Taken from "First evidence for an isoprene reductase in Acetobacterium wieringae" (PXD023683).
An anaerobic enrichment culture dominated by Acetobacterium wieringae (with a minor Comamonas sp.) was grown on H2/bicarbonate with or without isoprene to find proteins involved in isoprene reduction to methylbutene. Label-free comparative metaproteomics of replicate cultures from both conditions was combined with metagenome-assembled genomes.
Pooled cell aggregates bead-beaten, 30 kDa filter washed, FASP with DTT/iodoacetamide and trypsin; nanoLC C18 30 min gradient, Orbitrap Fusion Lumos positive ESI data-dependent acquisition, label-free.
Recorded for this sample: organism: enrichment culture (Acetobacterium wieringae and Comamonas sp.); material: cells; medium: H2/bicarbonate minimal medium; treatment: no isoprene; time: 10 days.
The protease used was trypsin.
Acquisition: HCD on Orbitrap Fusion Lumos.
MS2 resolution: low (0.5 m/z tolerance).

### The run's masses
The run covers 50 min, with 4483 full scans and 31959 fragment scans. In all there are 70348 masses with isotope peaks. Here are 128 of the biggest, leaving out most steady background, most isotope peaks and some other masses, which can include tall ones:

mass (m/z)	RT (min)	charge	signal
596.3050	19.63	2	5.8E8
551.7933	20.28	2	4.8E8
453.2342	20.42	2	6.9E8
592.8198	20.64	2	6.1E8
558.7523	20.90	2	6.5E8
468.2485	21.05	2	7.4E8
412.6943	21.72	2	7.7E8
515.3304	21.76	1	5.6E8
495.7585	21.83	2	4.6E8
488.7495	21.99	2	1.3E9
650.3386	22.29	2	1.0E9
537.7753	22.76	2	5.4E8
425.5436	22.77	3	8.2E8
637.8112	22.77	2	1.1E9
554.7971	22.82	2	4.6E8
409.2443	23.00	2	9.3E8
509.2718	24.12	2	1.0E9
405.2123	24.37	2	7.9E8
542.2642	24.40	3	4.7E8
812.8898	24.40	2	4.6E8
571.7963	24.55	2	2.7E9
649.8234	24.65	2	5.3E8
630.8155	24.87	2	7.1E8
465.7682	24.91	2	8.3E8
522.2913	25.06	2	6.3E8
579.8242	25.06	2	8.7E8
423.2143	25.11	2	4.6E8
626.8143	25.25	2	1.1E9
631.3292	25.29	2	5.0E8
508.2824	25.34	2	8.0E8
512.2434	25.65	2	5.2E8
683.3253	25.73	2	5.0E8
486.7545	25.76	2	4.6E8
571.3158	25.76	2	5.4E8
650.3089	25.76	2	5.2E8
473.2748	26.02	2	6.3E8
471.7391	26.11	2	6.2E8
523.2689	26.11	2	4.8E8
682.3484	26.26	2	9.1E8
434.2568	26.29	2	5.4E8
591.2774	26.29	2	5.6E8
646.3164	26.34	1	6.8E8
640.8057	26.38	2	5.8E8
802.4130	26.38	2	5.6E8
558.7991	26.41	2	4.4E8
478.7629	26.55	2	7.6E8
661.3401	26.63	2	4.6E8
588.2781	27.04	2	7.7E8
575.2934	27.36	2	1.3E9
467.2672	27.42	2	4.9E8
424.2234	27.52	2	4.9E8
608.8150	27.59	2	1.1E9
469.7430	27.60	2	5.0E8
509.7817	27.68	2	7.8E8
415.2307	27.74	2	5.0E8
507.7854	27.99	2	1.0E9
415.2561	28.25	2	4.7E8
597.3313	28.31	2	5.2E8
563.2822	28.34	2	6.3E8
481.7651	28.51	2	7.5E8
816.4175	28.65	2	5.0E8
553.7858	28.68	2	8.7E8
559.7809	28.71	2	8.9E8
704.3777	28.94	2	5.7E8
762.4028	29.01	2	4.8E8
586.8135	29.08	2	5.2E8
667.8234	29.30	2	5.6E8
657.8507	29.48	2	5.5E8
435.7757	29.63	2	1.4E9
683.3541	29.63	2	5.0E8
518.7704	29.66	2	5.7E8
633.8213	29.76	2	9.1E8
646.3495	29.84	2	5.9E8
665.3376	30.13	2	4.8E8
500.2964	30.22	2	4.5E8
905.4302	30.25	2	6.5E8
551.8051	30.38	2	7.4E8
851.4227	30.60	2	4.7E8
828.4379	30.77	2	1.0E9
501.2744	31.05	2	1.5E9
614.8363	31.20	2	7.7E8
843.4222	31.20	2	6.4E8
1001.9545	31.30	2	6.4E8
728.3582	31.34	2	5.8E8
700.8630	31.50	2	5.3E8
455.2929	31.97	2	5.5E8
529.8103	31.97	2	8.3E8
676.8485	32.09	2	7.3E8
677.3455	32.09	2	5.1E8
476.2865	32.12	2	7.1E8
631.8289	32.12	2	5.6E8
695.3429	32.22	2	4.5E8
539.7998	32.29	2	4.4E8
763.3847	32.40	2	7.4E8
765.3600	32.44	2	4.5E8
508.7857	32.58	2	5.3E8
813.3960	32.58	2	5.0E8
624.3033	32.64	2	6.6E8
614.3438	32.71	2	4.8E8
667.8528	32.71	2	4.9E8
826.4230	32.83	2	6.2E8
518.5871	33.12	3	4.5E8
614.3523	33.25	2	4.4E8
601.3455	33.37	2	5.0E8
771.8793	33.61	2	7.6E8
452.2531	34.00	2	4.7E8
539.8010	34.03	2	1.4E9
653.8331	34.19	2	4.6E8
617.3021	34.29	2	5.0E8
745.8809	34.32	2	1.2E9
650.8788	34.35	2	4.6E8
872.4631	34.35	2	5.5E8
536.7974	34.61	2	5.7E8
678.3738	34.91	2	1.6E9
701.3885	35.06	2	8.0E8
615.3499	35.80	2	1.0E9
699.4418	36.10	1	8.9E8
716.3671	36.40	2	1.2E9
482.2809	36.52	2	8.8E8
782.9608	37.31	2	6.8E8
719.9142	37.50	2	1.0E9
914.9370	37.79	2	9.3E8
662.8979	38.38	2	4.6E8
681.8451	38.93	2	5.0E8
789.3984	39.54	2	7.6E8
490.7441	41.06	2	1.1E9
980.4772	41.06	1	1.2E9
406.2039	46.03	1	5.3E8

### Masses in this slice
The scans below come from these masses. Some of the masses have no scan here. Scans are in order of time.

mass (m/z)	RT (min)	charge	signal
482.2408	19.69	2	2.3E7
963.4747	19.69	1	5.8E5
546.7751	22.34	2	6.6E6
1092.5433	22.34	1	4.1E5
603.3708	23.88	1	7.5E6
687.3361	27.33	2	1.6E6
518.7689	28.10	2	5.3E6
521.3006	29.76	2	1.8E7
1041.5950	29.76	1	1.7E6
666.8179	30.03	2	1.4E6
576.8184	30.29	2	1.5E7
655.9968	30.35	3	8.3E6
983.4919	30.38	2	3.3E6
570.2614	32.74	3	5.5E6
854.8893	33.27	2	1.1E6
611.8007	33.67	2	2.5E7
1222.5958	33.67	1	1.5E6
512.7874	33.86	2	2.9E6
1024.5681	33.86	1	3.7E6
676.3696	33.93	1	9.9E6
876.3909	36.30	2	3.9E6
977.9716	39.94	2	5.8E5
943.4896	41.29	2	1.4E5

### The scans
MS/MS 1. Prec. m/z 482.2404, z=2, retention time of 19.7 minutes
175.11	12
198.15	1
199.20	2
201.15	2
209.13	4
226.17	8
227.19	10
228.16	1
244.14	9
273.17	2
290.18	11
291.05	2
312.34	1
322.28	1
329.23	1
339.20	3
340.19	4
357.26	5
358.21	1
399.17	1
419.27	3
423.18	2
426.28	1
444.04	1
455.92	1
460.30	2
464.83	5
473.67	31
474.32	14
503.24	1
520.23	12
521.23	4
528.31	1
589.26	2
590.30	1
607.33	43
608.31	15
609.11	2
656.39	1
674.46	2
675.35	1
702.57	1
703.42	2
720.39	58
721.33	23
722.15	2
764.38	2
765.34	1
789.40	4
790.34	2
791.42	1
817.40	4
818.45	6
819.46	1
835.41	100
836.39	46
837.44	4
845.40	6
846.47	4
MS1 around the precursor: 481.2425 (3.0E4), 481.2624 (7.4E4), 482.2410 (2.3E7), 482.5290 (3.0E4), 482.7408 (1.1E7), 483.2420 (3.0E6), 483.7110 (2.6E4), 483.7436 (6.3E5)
Call: KDLSTEDR - 99%
What each peak is: 175.11 y1 | 226.17 b2-H2O | 227.19 b2-NH3 | 244.14 b2 | 290.18 y2 | 339.20 b3-H2O | 340.19 b3-NH3 | 357.26 b3 | 358.21 b3 13C | 419.27 y3 | 473.67 precursor-H2O(2+) | 520.23 y4 | 521.23 y4 13C | 589.26 y5-H2O | 607.33 y5 | 608.31 y5 13C | 674.46 b6 | 720.39 y6 | 721.33 y6 13C | 789.40 b7 | 790.34 b7 13C | 817.40 y7-H2O | 818.45 y7-NH3 | 819.46 y7-NH3 13C | 835.41 y7 | 836.39 y7 13C

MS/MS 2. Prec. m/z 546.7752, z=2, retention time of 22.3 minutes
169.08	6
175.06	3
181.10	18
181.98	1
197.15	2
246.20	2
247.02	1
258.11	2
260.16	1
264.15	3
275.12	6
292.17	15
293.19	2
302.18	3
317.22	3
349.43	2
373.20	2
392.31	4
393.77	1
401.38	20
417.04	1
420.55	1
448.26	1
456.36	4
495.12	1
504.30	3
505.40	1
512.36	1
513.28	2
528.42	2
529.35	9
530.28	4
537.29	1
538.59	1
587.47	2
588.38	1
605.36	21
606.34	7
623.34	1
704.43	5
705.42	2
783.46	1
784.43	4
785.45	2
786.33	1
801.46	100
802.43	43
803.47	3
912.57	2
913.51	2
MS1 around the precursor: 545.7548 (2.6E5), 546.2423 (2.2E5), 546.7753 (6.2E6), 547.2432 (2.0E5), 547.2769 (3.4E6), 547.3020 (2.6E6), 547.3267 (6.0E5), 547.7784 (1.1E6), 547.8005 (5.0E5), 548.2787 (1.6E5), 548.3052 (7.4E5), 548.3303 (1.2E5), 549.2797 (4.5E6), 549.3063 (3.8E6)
Call: YQPVTSQNR - 99%
What each peak is: 175.06 y1 | 264.15 a2 | 275.12 b2-NH3 | 292.17 b2 | 392.31 y7-H2O(2+) | 401.38 y7(2+) | 456.36 y8-H2O(2+) | 504.30 y4 | 505.40 y4 13C | 605.36 y5 | 606.34 y5 13C | 704.43 y6 | 705.42 y6 13C | 784.43 y7-NH3 | 785.45 y7-NH3 13C | 801.46 y7 | 802.43 y7 13C

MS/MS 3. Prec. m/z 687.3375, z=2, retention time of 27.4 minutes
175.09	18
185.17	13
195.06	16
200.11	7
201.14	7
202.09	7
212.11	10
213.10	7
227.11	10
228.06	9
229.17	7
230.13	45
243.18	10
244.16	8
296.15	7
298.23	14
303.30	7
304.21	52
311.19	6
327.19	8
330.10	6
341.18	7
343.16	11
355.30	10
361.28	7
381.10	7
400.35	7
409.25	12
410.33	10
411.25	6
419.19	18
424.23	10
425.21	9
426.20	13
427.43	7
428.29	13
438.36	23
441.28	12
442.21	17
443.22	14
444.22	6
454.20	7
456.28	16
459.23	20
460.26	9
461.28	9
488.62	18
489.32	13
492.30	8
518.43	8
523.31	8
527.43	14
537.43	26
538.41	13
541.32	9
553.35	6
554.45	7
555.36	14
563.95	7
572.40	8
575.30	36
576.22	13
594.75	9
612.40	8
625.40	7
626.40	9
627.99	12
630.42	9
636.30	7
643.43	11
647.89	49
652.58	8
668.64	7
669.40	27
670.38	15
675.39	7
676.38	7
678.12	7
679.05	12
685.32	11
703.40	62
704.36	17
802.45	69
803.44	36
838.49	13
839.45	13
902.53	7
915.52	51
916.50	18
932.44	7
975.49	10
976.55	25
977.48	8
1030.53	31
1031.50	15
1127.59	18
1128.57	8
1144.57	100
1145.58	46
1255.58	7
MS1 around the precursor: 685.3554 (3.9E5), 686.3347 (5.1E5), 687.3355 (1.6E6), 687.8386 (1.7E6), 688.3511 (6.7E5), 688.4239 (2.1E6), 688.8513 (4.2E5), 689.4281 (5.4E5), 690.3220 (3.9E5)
Call: TQNDLVQGVDER - 99%
What each peak is: 175.09 y1 | 202.09 a2 | 212.11 b2-H2O | 230.13 b2 | 304.21 y2 | 327.19 b3-NH3 | 419.19 y3 | 441.28 b4-H2O | 442.21 b4-NH3 | 459.23 b4 | 572.40 b5 | 575.30 y5 | 576.22 y5 13C | 685.32 y6-H2O | 703.40 y6 | 704.36 y6 13C | 802.45 y7 | 803.44 y7 13C | 838.49 b8-H2O | 915.52 y8 | 916.50 y8 13C | 1030.53 y9 | 1031.50 y9 13C | 1127.59 y10-NH3 | 1128.57 y10-NH3 13C | 1144.57 y10 | 1145.58 y10 13C | 1255.58 y11-NH3

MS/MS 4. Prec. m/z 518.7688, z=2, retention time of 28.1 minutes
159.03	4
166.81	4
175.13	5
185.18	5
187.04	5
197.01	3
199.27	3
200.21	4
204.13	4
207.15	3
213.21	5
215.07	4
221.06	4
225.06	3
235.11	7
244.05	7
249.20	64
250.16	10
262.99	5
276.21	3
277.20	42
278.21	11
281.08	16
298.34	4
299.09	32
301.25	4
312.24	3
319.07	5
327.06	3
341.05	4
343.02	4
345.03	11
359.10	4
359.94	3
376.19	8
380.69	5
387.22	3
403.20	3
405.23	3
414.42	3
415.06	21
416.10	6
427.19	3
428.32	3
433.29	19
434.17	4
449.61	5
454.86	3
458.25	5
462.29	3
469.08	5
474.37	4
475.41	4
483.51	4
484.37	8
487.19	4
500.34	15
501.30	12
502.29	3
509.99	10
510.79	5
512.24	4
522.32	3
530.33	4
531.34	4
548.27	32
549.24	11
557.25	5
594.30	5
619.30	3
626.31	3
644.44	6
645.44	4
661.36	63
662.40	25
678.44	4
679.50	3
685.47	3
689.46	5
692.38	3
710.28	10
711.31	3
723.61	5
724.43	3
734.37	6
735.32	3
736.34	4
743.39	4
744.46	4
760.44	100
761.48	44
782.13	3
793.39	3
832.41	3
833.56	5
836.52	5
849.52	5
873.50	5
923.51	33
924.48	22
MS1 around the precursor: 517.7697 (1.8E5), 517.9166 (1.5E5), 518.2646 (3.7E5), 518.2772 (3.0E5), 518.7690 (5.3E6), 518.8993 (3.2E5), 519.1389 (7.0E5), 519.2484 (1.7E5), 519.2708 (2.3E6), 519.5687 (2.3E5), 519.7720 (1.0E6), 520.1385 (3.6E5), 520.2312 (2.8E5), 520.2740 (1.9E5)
Call: IYVIDNDGK - 99%
What each peak is: 204.13 y2 | 249.20 a2 | 277.20 b2 | 376.19 b3 | 433.29 y4 | 434.17 y4 13C | 509.99 precursor-H2O(2+) | 548.27 y5 | 549.24 y5 13C | 661.36 y6 | 662.40 y6 13C | 743.39 y7-NH3 | 760.44 y7 | 761.48 y7 13C | 923.51 y8 | 924.48 y8 13C

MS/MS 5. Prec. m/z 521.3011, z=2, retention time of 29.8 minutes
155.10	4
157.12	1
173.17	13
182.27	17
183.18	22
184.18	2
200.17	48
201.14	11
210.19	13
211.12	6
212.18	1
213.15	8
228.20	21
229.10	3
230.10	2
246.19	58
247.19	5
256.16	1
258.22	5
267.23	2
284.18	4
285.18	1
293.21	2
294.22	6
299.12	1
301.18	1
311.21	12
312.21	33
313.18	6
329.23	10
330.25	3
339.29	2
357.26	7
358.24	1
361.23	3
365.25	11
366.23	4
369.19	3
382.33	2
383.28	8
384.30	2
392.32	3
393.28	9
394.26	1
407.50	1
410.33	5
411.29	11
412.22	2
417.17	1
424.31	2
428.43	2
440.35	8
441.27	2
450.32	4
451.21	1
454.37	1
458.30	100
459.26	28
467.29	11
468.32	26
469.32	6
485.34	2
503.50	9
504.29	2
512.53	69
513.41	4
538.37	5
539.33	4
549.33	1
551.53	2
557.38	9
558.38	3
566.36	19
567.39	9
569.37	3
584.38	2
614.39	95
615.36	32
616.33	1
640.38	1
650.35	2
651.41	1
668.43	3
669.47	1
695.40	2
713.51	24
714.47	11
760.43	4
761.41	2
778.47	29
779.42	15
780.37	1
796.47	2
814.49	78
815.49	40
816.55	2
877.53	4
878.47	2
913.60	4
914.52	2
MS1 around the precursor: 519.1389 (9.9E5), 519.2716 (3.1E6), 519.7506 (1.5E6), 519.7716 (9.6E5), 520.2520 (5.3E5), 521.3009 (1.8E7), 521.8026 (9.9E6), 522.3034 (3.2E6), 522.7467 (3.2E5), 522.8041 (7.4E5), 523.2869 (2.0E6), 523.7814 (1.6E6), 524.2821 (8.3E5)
Call: QVTVGVPDVK - 99%
What each peak is: 200.17 a2 | 210.19 b2-H2O | 228.20 b2 | 246.19 y2 | 311.21 b3-H2O | 312.21 b3-NH3 | 329.23 b3 | 357.26 y7(2+) | 361.23 y3 | 410.33 b4-H2O | 411.29 b4-NH3 | 412.22 b4-NH3 13C | 440.35 y4-H2O | 458.30 y4 | 459.26 y4 13C | 467.29 b5-H2O | 468.32 b5-NH3 | 469.32 b5-NH3 13C | 485.34 b5 | 512.53 precursor-H2O(2+) | 557.38 y5 | 558.38 y5 13C | 566.36 b6-H2O | 614.39 y6 | 615.36 y6 13C | 713.51 y7 | 714.47 y7 13C | 778.47 b8-H2O | 814.49 y8 | 815.49 y8 13C | 877.53 b9-H2O | 913.60 y9 | 914.52 y9 13C

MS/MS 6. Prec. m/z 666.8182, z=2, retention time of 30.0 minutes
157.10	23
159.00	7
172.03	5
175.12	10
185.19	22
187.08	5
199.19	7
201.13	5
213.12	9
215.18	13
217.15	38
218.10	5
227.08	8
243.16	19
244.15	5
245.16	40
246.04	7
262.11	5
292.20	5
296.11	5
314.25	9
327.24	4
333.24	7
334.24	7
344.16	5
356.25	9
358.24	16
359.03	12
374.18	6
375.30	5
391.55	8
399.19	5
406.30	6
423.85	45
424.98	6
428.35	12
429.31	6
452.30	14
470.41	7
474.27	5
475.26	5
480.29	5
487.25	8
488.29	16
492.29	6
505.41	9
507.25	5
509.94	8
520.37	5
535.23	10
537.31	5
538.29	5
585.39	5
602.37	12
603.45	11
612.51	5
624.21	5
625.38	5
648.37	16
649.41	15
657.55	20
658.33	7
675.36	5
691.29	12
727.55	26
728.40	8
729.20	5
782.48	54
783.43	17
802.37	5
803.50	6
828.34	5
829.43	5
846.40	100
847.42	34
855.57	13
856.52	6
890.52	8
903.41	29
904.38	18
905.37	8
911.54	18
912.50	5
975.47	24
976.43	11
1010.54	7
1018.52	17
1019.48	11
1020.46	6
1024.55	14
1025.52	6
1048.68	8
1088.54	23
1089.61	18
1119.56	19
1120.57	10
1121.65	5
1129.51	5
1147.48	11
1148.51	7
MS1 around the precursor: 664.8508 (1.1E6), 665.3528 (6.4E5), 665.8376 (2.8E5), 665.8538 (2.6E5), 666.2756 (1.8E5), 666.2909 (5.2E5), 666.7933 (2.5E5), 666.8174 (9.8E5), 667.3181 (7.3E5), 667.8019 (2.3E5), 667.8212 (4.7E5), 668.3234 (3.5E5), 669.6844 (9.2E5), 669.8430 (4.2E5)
Call: MLLEPM(+15.99)NPSER - 99%
What each peak is: 157.10 y1-H2O | 175.12 y1 | 217.15 a2 | 227.08 b2-H2O | 245.16 b2 | 358.24 b3 | 374.18 y3-NH3 | 423.85 y7(2+) | 487.25 b4 | 488.29 y4 | 585.39 y5-NH3 | 602.37 y5 | 846.40 y7 | 847.42 y7 13C | 975.47 y8 | 976.43 y8 13C | 1088.54 y9 | 1089.61 y9 13C

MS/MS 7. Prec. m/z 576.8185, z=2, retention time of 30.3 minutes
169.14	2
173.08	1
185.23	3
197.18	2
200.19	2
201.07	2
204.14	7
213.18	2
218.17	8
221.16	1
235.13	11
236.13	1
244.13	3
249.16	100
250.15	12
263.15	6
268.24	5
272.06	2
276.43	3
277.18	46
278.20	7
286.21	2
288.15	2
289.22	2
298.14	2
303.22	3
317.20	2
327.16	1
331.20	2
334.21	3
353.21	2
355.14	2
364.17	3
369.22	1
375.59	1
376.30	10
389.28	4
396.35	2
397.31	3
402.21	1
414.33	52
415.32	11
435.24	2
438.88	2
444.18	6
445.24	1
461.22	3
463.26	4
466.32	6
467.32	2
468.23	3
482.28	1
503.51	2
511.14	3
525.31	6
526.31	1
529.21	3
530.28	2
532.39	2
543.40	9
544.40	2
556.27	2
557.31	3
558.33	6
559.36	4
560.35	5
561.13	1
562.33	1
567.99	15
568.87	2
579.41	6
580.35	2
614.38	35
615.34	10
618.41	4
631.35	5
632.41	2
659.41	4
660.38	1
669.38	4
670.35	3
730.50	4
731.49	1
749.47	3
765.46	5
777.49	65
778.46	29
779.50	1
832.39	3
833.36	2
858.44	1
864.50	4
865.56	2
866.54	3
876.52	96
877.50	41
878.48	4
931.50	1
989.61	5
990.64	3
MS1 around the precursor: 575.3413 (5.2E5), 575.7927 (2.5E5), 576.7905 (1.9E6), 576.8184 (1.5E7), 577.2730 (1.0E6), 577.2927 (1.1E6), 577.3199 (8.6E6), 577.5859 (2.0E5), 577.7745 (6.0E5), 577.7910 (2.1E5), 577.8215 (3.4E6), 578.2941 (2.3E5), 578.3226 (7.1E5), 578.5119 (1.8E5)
Call: YIVYAEPVAK - 99%
What each peak is: 218.17 y2 | 249.16 a2 | 277.18 b2 | 376.30 b3 | 389.28 y7(2+) | 396.35 y4-H2O | 397.31 y4-NH3 | 414.33 y4 | 415.32 y4 13C | 525.31 y5-H2O | 543.40 y5 | 544.40 y5 13C | 567.99 precursor-H2O(2+) | 614.38 y6 | 615.34 y6 13C | 777.49 y7 | 778.46 y7 13C | 876.52 y8 | 877.50 y8 13C | 989.61 y9 | 990.64 y9 13C

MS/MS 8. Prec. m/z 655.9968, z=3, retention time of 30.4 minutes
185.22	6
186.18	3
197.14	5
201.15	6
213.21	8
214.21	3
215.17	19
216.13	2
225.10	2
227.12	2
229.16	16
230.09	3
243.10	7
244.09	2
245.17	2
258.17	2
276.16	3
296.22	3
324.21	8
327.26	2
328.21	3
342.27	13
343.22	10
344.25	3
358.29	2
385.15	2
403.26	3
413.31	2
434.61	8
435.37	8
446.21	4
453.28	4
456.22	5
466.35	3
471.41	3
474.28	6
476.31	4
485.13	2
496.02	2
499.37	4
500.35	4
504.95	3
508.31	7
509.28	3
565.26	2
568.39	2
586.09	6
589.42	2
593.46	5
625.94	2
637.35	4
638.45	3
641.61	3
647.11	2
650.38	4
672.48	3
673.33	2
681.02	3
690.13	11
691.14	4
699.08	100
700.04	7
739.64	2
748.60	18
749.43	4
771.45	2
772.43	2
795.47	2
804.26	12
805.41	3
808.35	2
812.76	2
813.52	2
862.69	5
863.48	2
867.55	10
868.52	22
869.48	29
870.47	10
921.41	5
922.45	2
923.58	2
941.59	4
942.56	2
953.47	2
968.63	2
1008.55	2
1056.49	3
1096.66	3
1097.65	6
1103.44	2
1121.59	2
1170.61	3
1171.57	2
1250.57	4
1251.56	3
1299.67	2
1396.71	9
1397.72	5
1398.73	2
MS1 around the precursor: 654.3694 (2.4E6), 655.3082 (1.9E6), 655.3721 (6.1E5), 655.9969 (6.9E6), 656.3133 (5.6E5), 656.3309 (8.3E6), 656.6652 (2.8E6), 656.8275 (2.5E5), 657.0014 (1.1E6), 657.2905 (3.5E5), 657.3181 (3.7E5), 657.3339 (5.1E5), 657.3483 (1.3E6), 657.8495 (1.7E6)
Call: EIVEVPENDHSQISLEK - 99%
What each peak is: 215.17 a2 | 243.10 b2 | 258.17 y2-H2O | 276.16 y2 | 324.21 b3-H2O | 342.27 b3 | 453.28 b4-H2O | 476.31 y4 | 589.42 y5 | 690.13 y12-H2O(2+) | 699.08 y12(2+) | 748.60 y13(2+) | 941.59 y8 | 942.56 y8 13C | 1056.49 y9 | 1170.61 y10 | 1171.57 y10 13C | 1299.67 y11 | 1396.71 y12 | 1397.72 y12 13C

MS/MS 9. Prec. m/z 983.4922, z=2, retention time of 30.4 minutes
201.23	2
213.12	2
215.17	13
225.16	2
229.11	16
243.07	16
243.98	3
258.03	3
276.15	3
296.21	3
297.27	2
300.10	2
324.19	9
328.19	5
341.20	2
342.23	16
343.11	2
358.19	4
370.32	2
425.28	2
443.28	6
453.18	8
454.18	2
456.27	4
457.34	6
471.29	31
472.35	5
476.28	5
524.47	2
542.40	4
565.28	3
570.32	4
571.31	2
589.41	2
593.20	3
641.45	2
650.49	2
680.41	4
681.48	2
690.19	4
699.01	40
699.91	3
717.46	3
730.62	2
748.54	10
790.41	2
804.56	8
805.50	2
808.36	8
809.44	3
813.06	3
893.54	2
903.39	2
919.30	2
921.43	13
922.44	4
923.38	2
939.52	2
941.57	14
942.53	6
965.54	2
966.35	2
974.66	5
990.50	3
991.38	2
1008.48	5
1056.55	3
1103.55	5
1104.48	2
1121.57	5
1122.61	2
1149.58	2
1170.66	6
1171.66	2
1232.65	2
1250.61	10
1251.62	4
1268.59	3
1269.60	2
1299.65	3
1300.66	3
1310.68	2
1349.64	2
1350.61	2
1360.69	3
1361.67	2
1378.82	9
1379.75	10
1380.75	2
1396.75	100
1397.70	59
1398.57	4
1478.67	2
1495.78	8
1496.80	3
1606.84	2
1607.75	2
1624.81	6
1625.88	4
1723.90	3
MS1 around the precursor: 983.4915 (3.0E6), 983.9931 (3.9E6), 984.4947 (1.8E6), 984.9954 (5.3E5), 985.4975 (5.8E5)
Same neutral mass as scan 8, at another charge and at about the same time. Shared peaks include scan 8's y5, y8, y9, y10, y11, y12, y12(2+) and y13(2+).
Call: EIVEVPENDHSQISLEK - 99%
What each peak is: 215.17 a2 | 225.16 b2-H2O | 243.07 b2 | 276.15 y2 | 324.19 b3-H2O | 342.23 b3 | 443.28 a4 | 453.18 b4-H2O | 454.18 b4-H2O 13C | 471.29 b4 | 472.35 b4 13C | 476.28 y4 | 542.40 a5 | 570.32 b5 | 589.41 y5 | 699.01 y12(2+) | 717.46 y6 | 748.54 y13(2+) | 804.56 y7 | 805.50 y7 13C | 813.06 y14(2+) | 893.54 b8-NH3 | 941.57 y8 | 942.53 y8 13C | 974.66 precursor-H2O(2+) | 1008.48 b9-NH3 | 1056.55 y9 | 1170.66 y10 | 1171.66 y10 13C | 1299.65 y11 | 1300.66 y11 13C | 1360.69 b12-NH3 | 1361.67 b12-NH3 13C | 1378.82 y12-H2O | 1379.75 y12-NH3 | 1380.75 y12-NH3 13C | 1396.75 y12 | 1397.70 y12 13C | 1495.78 y13 | 1496.80 y13 13C | 1606.84 y14-H2O | 1624.81 y14 | 1625.88 y14 13C | 1723.90 y15

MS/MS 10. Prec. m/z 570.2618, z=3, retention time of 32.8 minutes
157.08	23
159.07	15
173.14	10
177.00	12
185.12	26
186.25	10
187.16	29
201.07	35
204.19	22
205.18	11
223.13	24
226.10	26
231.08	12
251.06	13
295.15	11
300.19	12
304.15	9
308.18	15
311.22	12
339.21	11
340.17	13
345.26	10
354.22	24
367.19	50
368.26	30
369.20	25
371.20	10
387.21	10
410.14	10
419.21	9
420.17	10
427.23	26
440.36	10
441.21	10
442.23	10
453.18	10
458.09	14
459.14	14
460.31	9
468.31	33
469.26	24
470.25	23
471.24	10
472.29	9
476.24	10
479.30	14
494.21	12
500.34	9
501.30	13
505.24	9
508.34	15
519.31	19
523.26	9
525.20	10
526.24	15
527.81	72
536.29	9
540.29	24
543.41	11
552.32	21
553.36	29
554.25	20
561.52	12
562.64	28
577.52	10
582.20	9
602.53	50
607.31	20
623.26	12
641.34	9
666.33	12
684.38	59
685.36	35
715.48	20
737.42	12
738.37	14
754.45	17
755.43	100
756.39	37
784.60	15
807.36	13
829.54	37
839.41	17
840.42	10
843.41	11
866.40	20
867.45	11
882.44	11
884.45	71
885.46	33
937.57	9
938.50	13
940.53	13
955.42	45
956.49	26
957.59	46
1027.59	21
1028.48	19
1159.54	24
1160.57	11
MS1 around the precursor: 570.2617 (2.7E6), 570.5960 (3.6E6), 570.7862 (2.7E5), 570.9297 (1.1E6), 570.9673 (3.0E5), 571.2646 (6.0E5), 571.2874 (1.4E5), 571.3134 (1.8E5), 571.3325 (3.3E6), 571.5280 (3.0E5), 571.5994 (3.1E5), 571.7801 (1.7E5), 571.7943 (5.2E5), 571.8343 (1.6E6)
Call: ADISYGFAEADTTYGK - 99%
What each peak is: 187.16 b2 | 204.19 y2 | 300.19 b3 | 367.19 y3 | 387.21 b4 | 468.31 y4 | 607.31 b6 | 666.33 y6-H2O | 684.38 y6 | 737.42 y7-H2O | 738.37 y7-NH3 | 754.45 b7 | 755.43 y7 | 756.39 y7 13C | 884.45 y8 | 885.46 y8 13C | 955.42 y9 | 956.49 y9 13C | 1159.54 y11 | 1160.57 y11 13C

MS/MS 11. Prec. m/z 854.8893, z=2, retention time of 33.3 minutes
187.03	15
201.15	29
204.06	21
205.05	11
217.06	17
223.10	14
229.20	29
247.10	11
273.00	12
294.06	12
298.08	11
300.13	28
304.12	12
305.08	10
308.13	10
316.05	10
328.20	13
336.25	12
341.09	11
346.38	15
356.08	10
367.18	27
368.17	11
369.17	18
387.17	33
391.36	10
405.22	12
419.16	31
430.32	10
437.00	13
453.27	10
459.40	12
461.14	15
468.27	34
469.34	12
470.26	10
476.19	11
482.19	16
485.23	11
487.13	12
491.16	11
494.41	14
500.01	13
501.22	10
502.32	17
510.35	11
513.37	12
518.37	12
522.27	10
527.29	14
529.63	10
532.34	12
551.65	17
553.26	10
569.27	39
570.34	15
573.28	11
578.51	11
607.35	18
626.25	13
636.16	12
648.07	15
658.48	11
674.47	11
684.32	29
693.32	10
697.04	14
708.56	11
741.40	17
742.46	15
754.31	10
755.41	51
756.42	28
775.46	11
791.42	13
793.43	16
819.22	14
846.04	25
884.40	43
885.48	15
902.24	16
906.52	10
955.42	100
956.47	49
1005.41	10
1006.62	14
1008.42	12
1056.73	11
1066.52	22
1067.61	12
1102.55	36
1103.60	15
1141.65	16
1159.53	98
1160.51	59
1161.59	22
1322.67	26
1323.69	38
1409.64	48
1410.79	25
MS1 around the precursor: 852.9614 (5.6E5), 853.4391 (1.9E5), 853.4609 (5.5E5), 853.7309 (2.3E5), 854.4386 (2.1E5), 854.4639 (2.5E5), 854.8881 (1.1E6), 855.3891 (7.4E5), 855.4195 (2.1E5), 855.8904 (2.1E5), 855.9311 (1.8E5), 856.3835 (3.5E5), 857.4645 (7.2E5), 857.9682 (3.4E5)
Same neutral mass as scan 10, in a different charge state and at about the same time. The peaks in common include scan 10's y2, y3, y4, y6, y7, y8, y9 and y11.
Call: ADISYGFAEADTTYGK - 99%
What each peak is: 187.03 b2 | 204.06 y2 | 300.13 b3 | 367.18 y3 | 369.17 b4-H2O | 387.17 b4 | 468.27 y4 | 469.34 y4 13C | 522.27 a5 | 532.34 b5-H2O | 569.27 y5 | 570.34 y5 13C | 607.35 b6 | 684.32 y6 | 754.31 b7 | 755.41 y7 | 756.42 y7 13C | 846.04 precursor-H2O(2+) | 884.40 y8 | 885.48 y8 13C | 955.42 y9 | 956.47 y9 13C | 1102.55 y10 | 1103.60 y10 13C | 1159.53 y11 | 1160.51 y11 13C | 1322.67 y12 | 1409.64 y13 | 1410.79 y13 13C

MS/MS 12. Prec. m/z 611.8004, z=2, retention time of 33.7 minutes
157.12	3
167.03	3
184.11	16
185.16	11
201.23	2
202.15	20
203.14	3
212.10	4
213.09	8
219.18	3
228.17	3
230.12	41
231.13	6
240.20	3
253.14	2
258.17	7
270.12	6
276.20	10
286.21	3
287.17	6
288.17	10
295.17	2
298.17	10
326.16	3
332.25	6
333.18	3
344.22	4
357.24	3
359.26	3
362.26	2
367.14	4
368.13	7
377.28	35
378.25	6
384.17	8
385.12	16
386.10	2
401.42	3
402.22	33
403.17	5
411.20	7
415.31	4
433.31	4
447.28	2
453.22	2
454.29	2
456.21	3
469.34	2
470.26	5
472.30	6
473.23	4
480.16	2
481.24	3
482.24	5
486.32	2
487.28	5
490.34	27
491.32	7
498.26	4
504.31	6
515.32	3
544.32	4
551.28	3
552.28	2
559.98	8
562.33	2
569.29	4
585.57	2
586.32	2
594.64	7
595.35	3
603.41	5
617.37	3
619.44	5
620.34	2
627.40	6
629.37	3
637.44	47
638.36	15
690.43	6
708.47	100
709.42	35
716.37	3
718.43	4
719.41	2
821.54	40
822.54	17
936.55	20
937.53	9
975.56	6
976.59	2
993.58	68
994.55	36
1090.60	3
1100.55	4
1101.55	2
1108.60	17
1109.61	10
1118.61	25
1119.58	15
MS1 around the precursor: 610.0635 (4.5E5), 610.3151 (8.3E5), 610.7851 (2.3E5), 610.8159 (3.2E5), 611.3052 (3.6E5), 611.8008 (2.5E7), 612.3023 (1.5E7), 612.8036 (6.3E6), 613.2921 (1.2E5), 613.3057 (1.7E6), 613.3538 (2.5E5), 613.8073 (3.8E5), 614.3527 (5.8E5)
Call: NDGDIAFLTEK - 99%
What each peak is: 202.15 a2 | 212.10 b2-H2O | 213.09 b2-NH3 | 230.12 b2 | 258.17 y2-H2O | 270.12 b3-NH3 | 276.20 y2 | 287.17 b3 | 359.26 y3-H2O | 377.28 y3 | 378.25 y3 13C | 384.17 b4-H2O | 385.12 b4-NH3 | 386.10 b4-NH3 13C | 402.22 b4 | 403.17 b4 13C | 472.30 y4-H2O | 487.28 a5 | 490.34 y4 | 491.32 y4 13C | 498.26 b5-NH3 | 515.32 b5 | 569.29 b6-NH3 | 586.32 b6 | 619.44 y5-H2O | 637.44 y5 | 638.36 y5 13C | 690.43 y6-H2O | 708.47 y6 | 709.42 y6 13C | 716.37 b7-NH3 | 821.54 y7 | 822.54 y7 13C | 936.55 y8 | 937.53 y8 13C | 975.56 y9-H2O | 993.58 y9 | 994.55 y9 13C | 1090.60 y10-H2O | 1108.60 y10 | 1109.61 y10 13C

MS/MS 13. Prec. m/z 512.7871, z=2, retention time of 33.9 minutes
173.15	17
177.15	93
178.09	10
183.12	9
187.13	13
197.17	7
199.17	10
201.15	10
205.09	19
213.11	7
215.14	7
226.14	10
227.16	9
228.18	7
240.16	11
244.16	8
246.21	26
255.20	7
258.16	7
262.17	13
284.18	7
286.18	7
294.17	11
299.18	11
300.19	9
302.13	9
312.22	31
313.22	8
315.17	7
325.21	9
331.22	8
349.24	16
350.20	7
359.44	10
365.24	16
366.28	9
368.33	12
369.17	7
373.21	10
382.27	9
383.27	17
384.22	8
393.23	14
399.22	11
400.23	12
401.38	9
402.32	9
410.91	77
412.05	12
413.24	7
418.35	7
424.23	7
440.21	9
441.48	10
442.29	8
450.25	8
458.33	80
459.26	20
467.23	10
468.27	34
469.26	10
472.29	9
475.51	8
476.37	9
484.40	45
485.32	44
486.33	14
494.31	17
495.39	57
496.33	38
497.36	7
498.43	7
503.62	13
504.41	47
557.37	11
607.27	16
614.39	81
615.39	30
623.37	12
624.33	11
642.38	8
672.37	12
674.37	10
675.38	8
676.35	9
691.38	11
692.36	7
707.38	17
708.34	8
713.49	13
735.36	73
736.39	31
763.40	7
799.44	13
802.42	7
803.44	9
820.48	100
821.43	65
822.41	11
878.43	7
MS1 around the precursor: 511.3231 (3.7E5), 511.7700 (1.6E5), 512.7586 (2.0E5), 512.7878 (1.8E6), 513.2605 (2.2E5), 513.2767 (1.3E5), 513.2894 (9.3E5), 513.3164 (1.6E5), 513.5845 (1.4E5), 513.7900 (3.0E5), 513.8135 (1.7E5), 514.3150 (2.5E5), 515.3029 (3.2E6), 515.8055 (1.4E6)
Against scan 5, the neutral mass is about 17.03 Da lighter. Shared peaks include scan 5's y2, y4, y5, y6 and y7. Shifted by that mass: that scan's b3 to 312.22, b5 to 468.27.
Call: (-17.03)-QVTVGVPDVK - 98%
What each peak is: 183.12 a2 | 246.21 y2 | 284.18 a3 | 294.17 b3-H2O | 312.22 b3 | 383.27 a4 | 393.23 b4-H2O | 450.25 b5-H2O | 458.33 y4 | 459.26 y4 13C | 468.27 b5 | 469.26 b5 13C | 557.37 y5 | 614.39 y6 | 615.39 y6 13C | 713.49 y7 | 878.43 b9

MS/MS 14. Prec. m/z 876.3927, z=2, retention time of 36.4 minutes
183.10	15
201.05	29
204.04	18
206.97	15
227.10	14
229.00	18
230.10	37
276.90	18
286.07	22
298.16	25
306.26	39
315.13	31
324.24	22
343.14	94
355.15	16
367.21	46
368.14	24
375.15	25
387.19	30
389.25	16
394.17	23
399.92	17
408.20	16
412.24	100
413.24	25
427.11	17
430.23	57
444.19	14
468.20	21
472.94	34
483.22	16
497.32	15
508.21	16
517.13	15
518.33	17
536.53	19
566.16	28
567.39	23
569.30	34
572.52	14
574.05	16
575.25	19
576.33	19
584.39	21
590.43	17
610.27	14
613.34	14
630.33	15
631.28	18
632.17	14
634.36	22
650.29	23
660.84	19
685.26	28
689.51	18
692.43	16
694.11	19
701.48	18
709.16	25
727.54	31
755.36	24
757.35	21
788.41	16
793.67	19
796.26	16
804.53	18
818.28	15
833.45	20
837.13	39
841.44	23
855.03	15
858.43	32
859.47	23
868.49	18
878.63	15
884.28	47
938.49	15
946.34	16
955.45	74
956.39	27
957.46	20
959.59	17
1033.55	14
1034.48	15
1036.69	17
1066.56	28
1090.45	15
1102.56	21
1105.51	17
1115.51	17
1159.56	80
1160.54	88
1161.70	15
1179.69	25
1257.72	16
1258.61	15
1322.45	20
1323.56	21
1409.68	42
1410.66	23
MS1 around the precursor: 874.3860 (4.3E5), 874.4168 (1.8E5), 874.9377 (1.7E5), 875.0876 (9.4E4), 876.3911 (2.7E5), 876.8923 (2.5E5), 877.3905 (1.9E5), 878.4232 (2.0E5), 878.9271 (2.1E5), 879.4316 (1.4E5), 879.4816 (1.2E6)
Against scan 11, the neutral mass is about 43.01 Da heavier. Recurring here: that scan's y4, y5, y7, y8, y9, y10, y11 and y13. Moved by the same mass: that scan's b2 to 230.10, b3 to 343.14, b4 to 430.23, b6 to 650.29.
Call: (+43.01)-ADISYGFAEADTTYGK - 90%
What each peak is: 204.04 y2 | 230.10 b2 | 315.13 a3 | 343.14 b3 | 367.21 y3 | 412.24 b4-H2O | 413.24 b4-H2O 13C | 430.23 b4 | 468.20 y4 | 569.30 y5 | 575.25 b5-H2O | 650.29 b6 | 755.36 y7 | 868.49 b8 | 884.28 y8 | 955.45 y9 | 956.39 y9 13C | 1102.56 y10 | 1159.56 y11 | 1409.68 y13 | 1410.66 y13 13C

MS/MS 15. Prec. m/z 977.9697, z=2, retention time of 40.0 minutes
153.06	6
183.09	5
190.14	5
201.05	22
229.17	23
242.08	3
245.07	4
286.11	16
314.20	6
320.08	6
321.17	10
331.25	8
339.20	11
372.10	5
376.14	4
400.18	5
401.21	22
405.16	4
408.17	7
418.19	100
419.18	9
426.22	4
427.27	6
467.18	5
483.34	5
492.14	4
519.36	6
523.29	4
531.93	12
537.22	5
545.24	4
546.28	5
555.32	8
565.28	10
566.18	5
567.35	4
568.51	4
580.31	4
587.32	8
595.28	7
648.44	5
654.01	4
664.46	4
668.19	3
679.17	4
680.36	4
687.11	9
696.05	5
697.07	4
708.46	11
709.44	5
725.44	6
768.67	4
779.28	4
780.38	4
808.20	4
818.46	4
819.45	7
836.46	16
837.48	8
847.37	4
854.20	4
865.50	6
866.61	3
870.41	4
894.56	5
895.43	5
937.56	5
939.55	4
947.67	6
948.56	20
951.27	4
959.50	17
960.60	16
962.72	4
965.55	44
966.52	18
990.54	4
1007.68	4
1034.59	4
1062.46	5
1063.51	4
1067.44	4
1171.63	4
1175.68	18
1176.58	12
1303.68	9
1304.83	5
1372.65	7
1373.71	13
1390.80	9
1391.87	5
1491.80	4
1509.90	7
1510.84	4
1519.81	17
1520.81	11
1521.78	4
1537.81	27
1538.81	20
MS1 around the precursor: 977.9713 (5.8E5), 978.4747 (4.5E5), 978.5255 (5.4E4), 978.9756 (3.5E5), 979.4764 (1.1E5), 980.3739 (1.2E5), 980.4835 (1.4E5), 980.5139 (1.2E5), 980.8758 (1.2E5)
Call: KGDFFLQEPIQSFPMGN - 99%
What each peak is: 190.14 y2 | 321.17 y3 | 400.18 y4-H2O | 401.21 y4-NH3 | 418.19 y4 | 419.18 y4 13C | 531.93 b9(2+) | 565.28 y5 | 566.18 y5 13C | 595.28 b5 | 680.36 a6 | 708.46 b6 | 709.44 b6 13C | 780.38 y7 | 818.46 b7-H2O | 819.45 b7-NH3 | 836.46 b7 | 837.48 b7 13C | 937.56 a8 | 948.56 b8-NH3 | 965.55 b8 | 966.52 b8 13C | 990.54 y9 | 1034.59 a9 | 1175.68 b10 | 1176.58 b10 13C | 1303.68 b11 | 1304.83 b11 13C | 1372.65 b12-H2O | 1373.71 b12-NH3 | 1390.80 b12 | 1391.87 b12 13C | 1519.81 b13-H2O | 1537.81 b13 | 1538.81 b13 13C

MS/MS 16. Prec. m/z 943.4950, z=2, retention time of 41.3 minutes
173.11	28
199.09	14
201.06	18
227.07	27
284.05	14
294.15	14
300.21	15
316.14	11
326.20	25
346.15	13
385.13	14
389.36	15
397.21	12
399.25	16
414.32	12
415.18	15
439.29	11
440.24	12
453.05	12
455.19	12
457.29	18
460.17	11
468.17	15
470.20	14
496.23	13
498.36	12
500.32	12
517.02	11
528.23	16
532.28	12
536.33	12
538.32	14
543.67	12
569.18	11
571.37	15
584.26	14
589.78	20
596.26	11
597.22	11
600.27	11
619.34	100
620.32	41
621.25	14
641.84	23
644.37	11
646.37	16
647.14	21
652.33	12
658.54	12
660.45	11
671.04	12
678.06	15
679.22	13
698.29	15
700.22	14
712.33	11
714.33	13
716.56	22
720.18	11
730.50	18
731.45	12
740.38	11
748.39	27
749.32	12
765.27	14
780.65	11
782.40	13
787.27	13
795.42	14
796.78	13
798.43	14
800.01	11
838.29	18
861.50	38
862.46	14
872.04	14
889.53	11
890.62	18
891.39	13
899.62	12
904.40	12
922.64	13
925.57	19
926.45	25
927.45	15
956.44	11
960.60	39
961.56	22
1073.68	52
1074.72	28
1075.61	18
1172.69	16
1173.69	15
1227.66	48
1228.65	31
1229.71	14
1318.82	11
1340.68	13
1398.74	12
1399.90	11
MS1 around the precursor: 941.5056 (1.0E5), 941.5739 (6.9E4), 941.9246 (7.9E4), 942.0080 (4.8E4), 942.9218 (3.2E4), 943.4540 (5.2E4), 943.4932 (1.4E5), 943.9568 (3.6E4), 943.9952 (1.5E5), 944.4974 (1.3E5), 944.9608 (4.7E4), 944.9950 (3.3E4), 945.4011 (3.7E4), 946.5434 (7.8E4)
Call: SLDDGPEVLVLEPEVFK - 99%
What each peak is: 173.11 a2 | 201.06 b2 | 294.15 y2 | 316.14 b3 | 460.17 a5 | 470.20 b5-H2O | 619.34 y5 | 620.32 y5 13C | 714.33 b7 | 748.39 y6 | 749.32 y6 13C | 795.42 b8-H2O | 861.50 y7 | 862.46 y7 13C | 926.45 b9 | 927.45 b9 13C | 960.60 y8 | 961.56 y8 13C | 1073.68 y9 | 1074.72 y9 13C | 1172.69 y10 | 1398.74 y12 | 1399.90 y12 13C

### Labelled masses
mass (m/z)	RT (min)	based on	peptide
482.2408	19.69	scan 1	KDLSTEDR
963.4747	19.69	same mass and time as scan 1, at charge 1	KDLSTEDR
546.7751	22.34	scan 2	YQPVTSQNR
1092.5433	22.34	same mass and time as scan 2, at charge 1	YQPVTSQNR
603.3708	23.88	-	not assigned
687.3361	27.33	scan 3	TQNDLVQGVDER
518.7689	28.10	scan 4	IYVIDNDGK
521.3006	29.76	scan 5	QVTVGVPDVK
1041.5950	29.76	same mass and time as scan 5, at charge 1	QVTVGVPDVK
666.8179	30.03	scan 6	MLLEPM(+15.99)NPSER
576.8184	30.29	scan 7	YIVYAEPVAK
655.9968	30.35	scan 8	EIVEVPENDHSQISLEK
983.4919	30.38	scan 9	EIVEVPENDHSQISLEK
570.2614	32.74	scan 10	ADISYGFAEADTTYGK
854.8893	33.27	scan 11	ADISYGFAEADTTYGK
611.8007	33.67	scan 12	NDGDIAFLTEK
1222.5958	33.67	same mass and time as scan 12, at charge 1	NDGDIAFLTEK
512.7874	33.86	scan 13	(-17.03)-QVTVGVPDVK
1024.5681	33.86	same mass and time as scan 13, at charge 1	(-17.03)-QVTVGVPDVK
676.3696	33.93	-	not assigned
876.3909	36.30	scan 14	(+43.01)-ADISYGFAEADTTYGK
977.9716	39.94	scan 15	KGDFFLQEPIQSFPMGN
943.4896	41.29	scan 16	SLDDGPEVLVLEPEVFK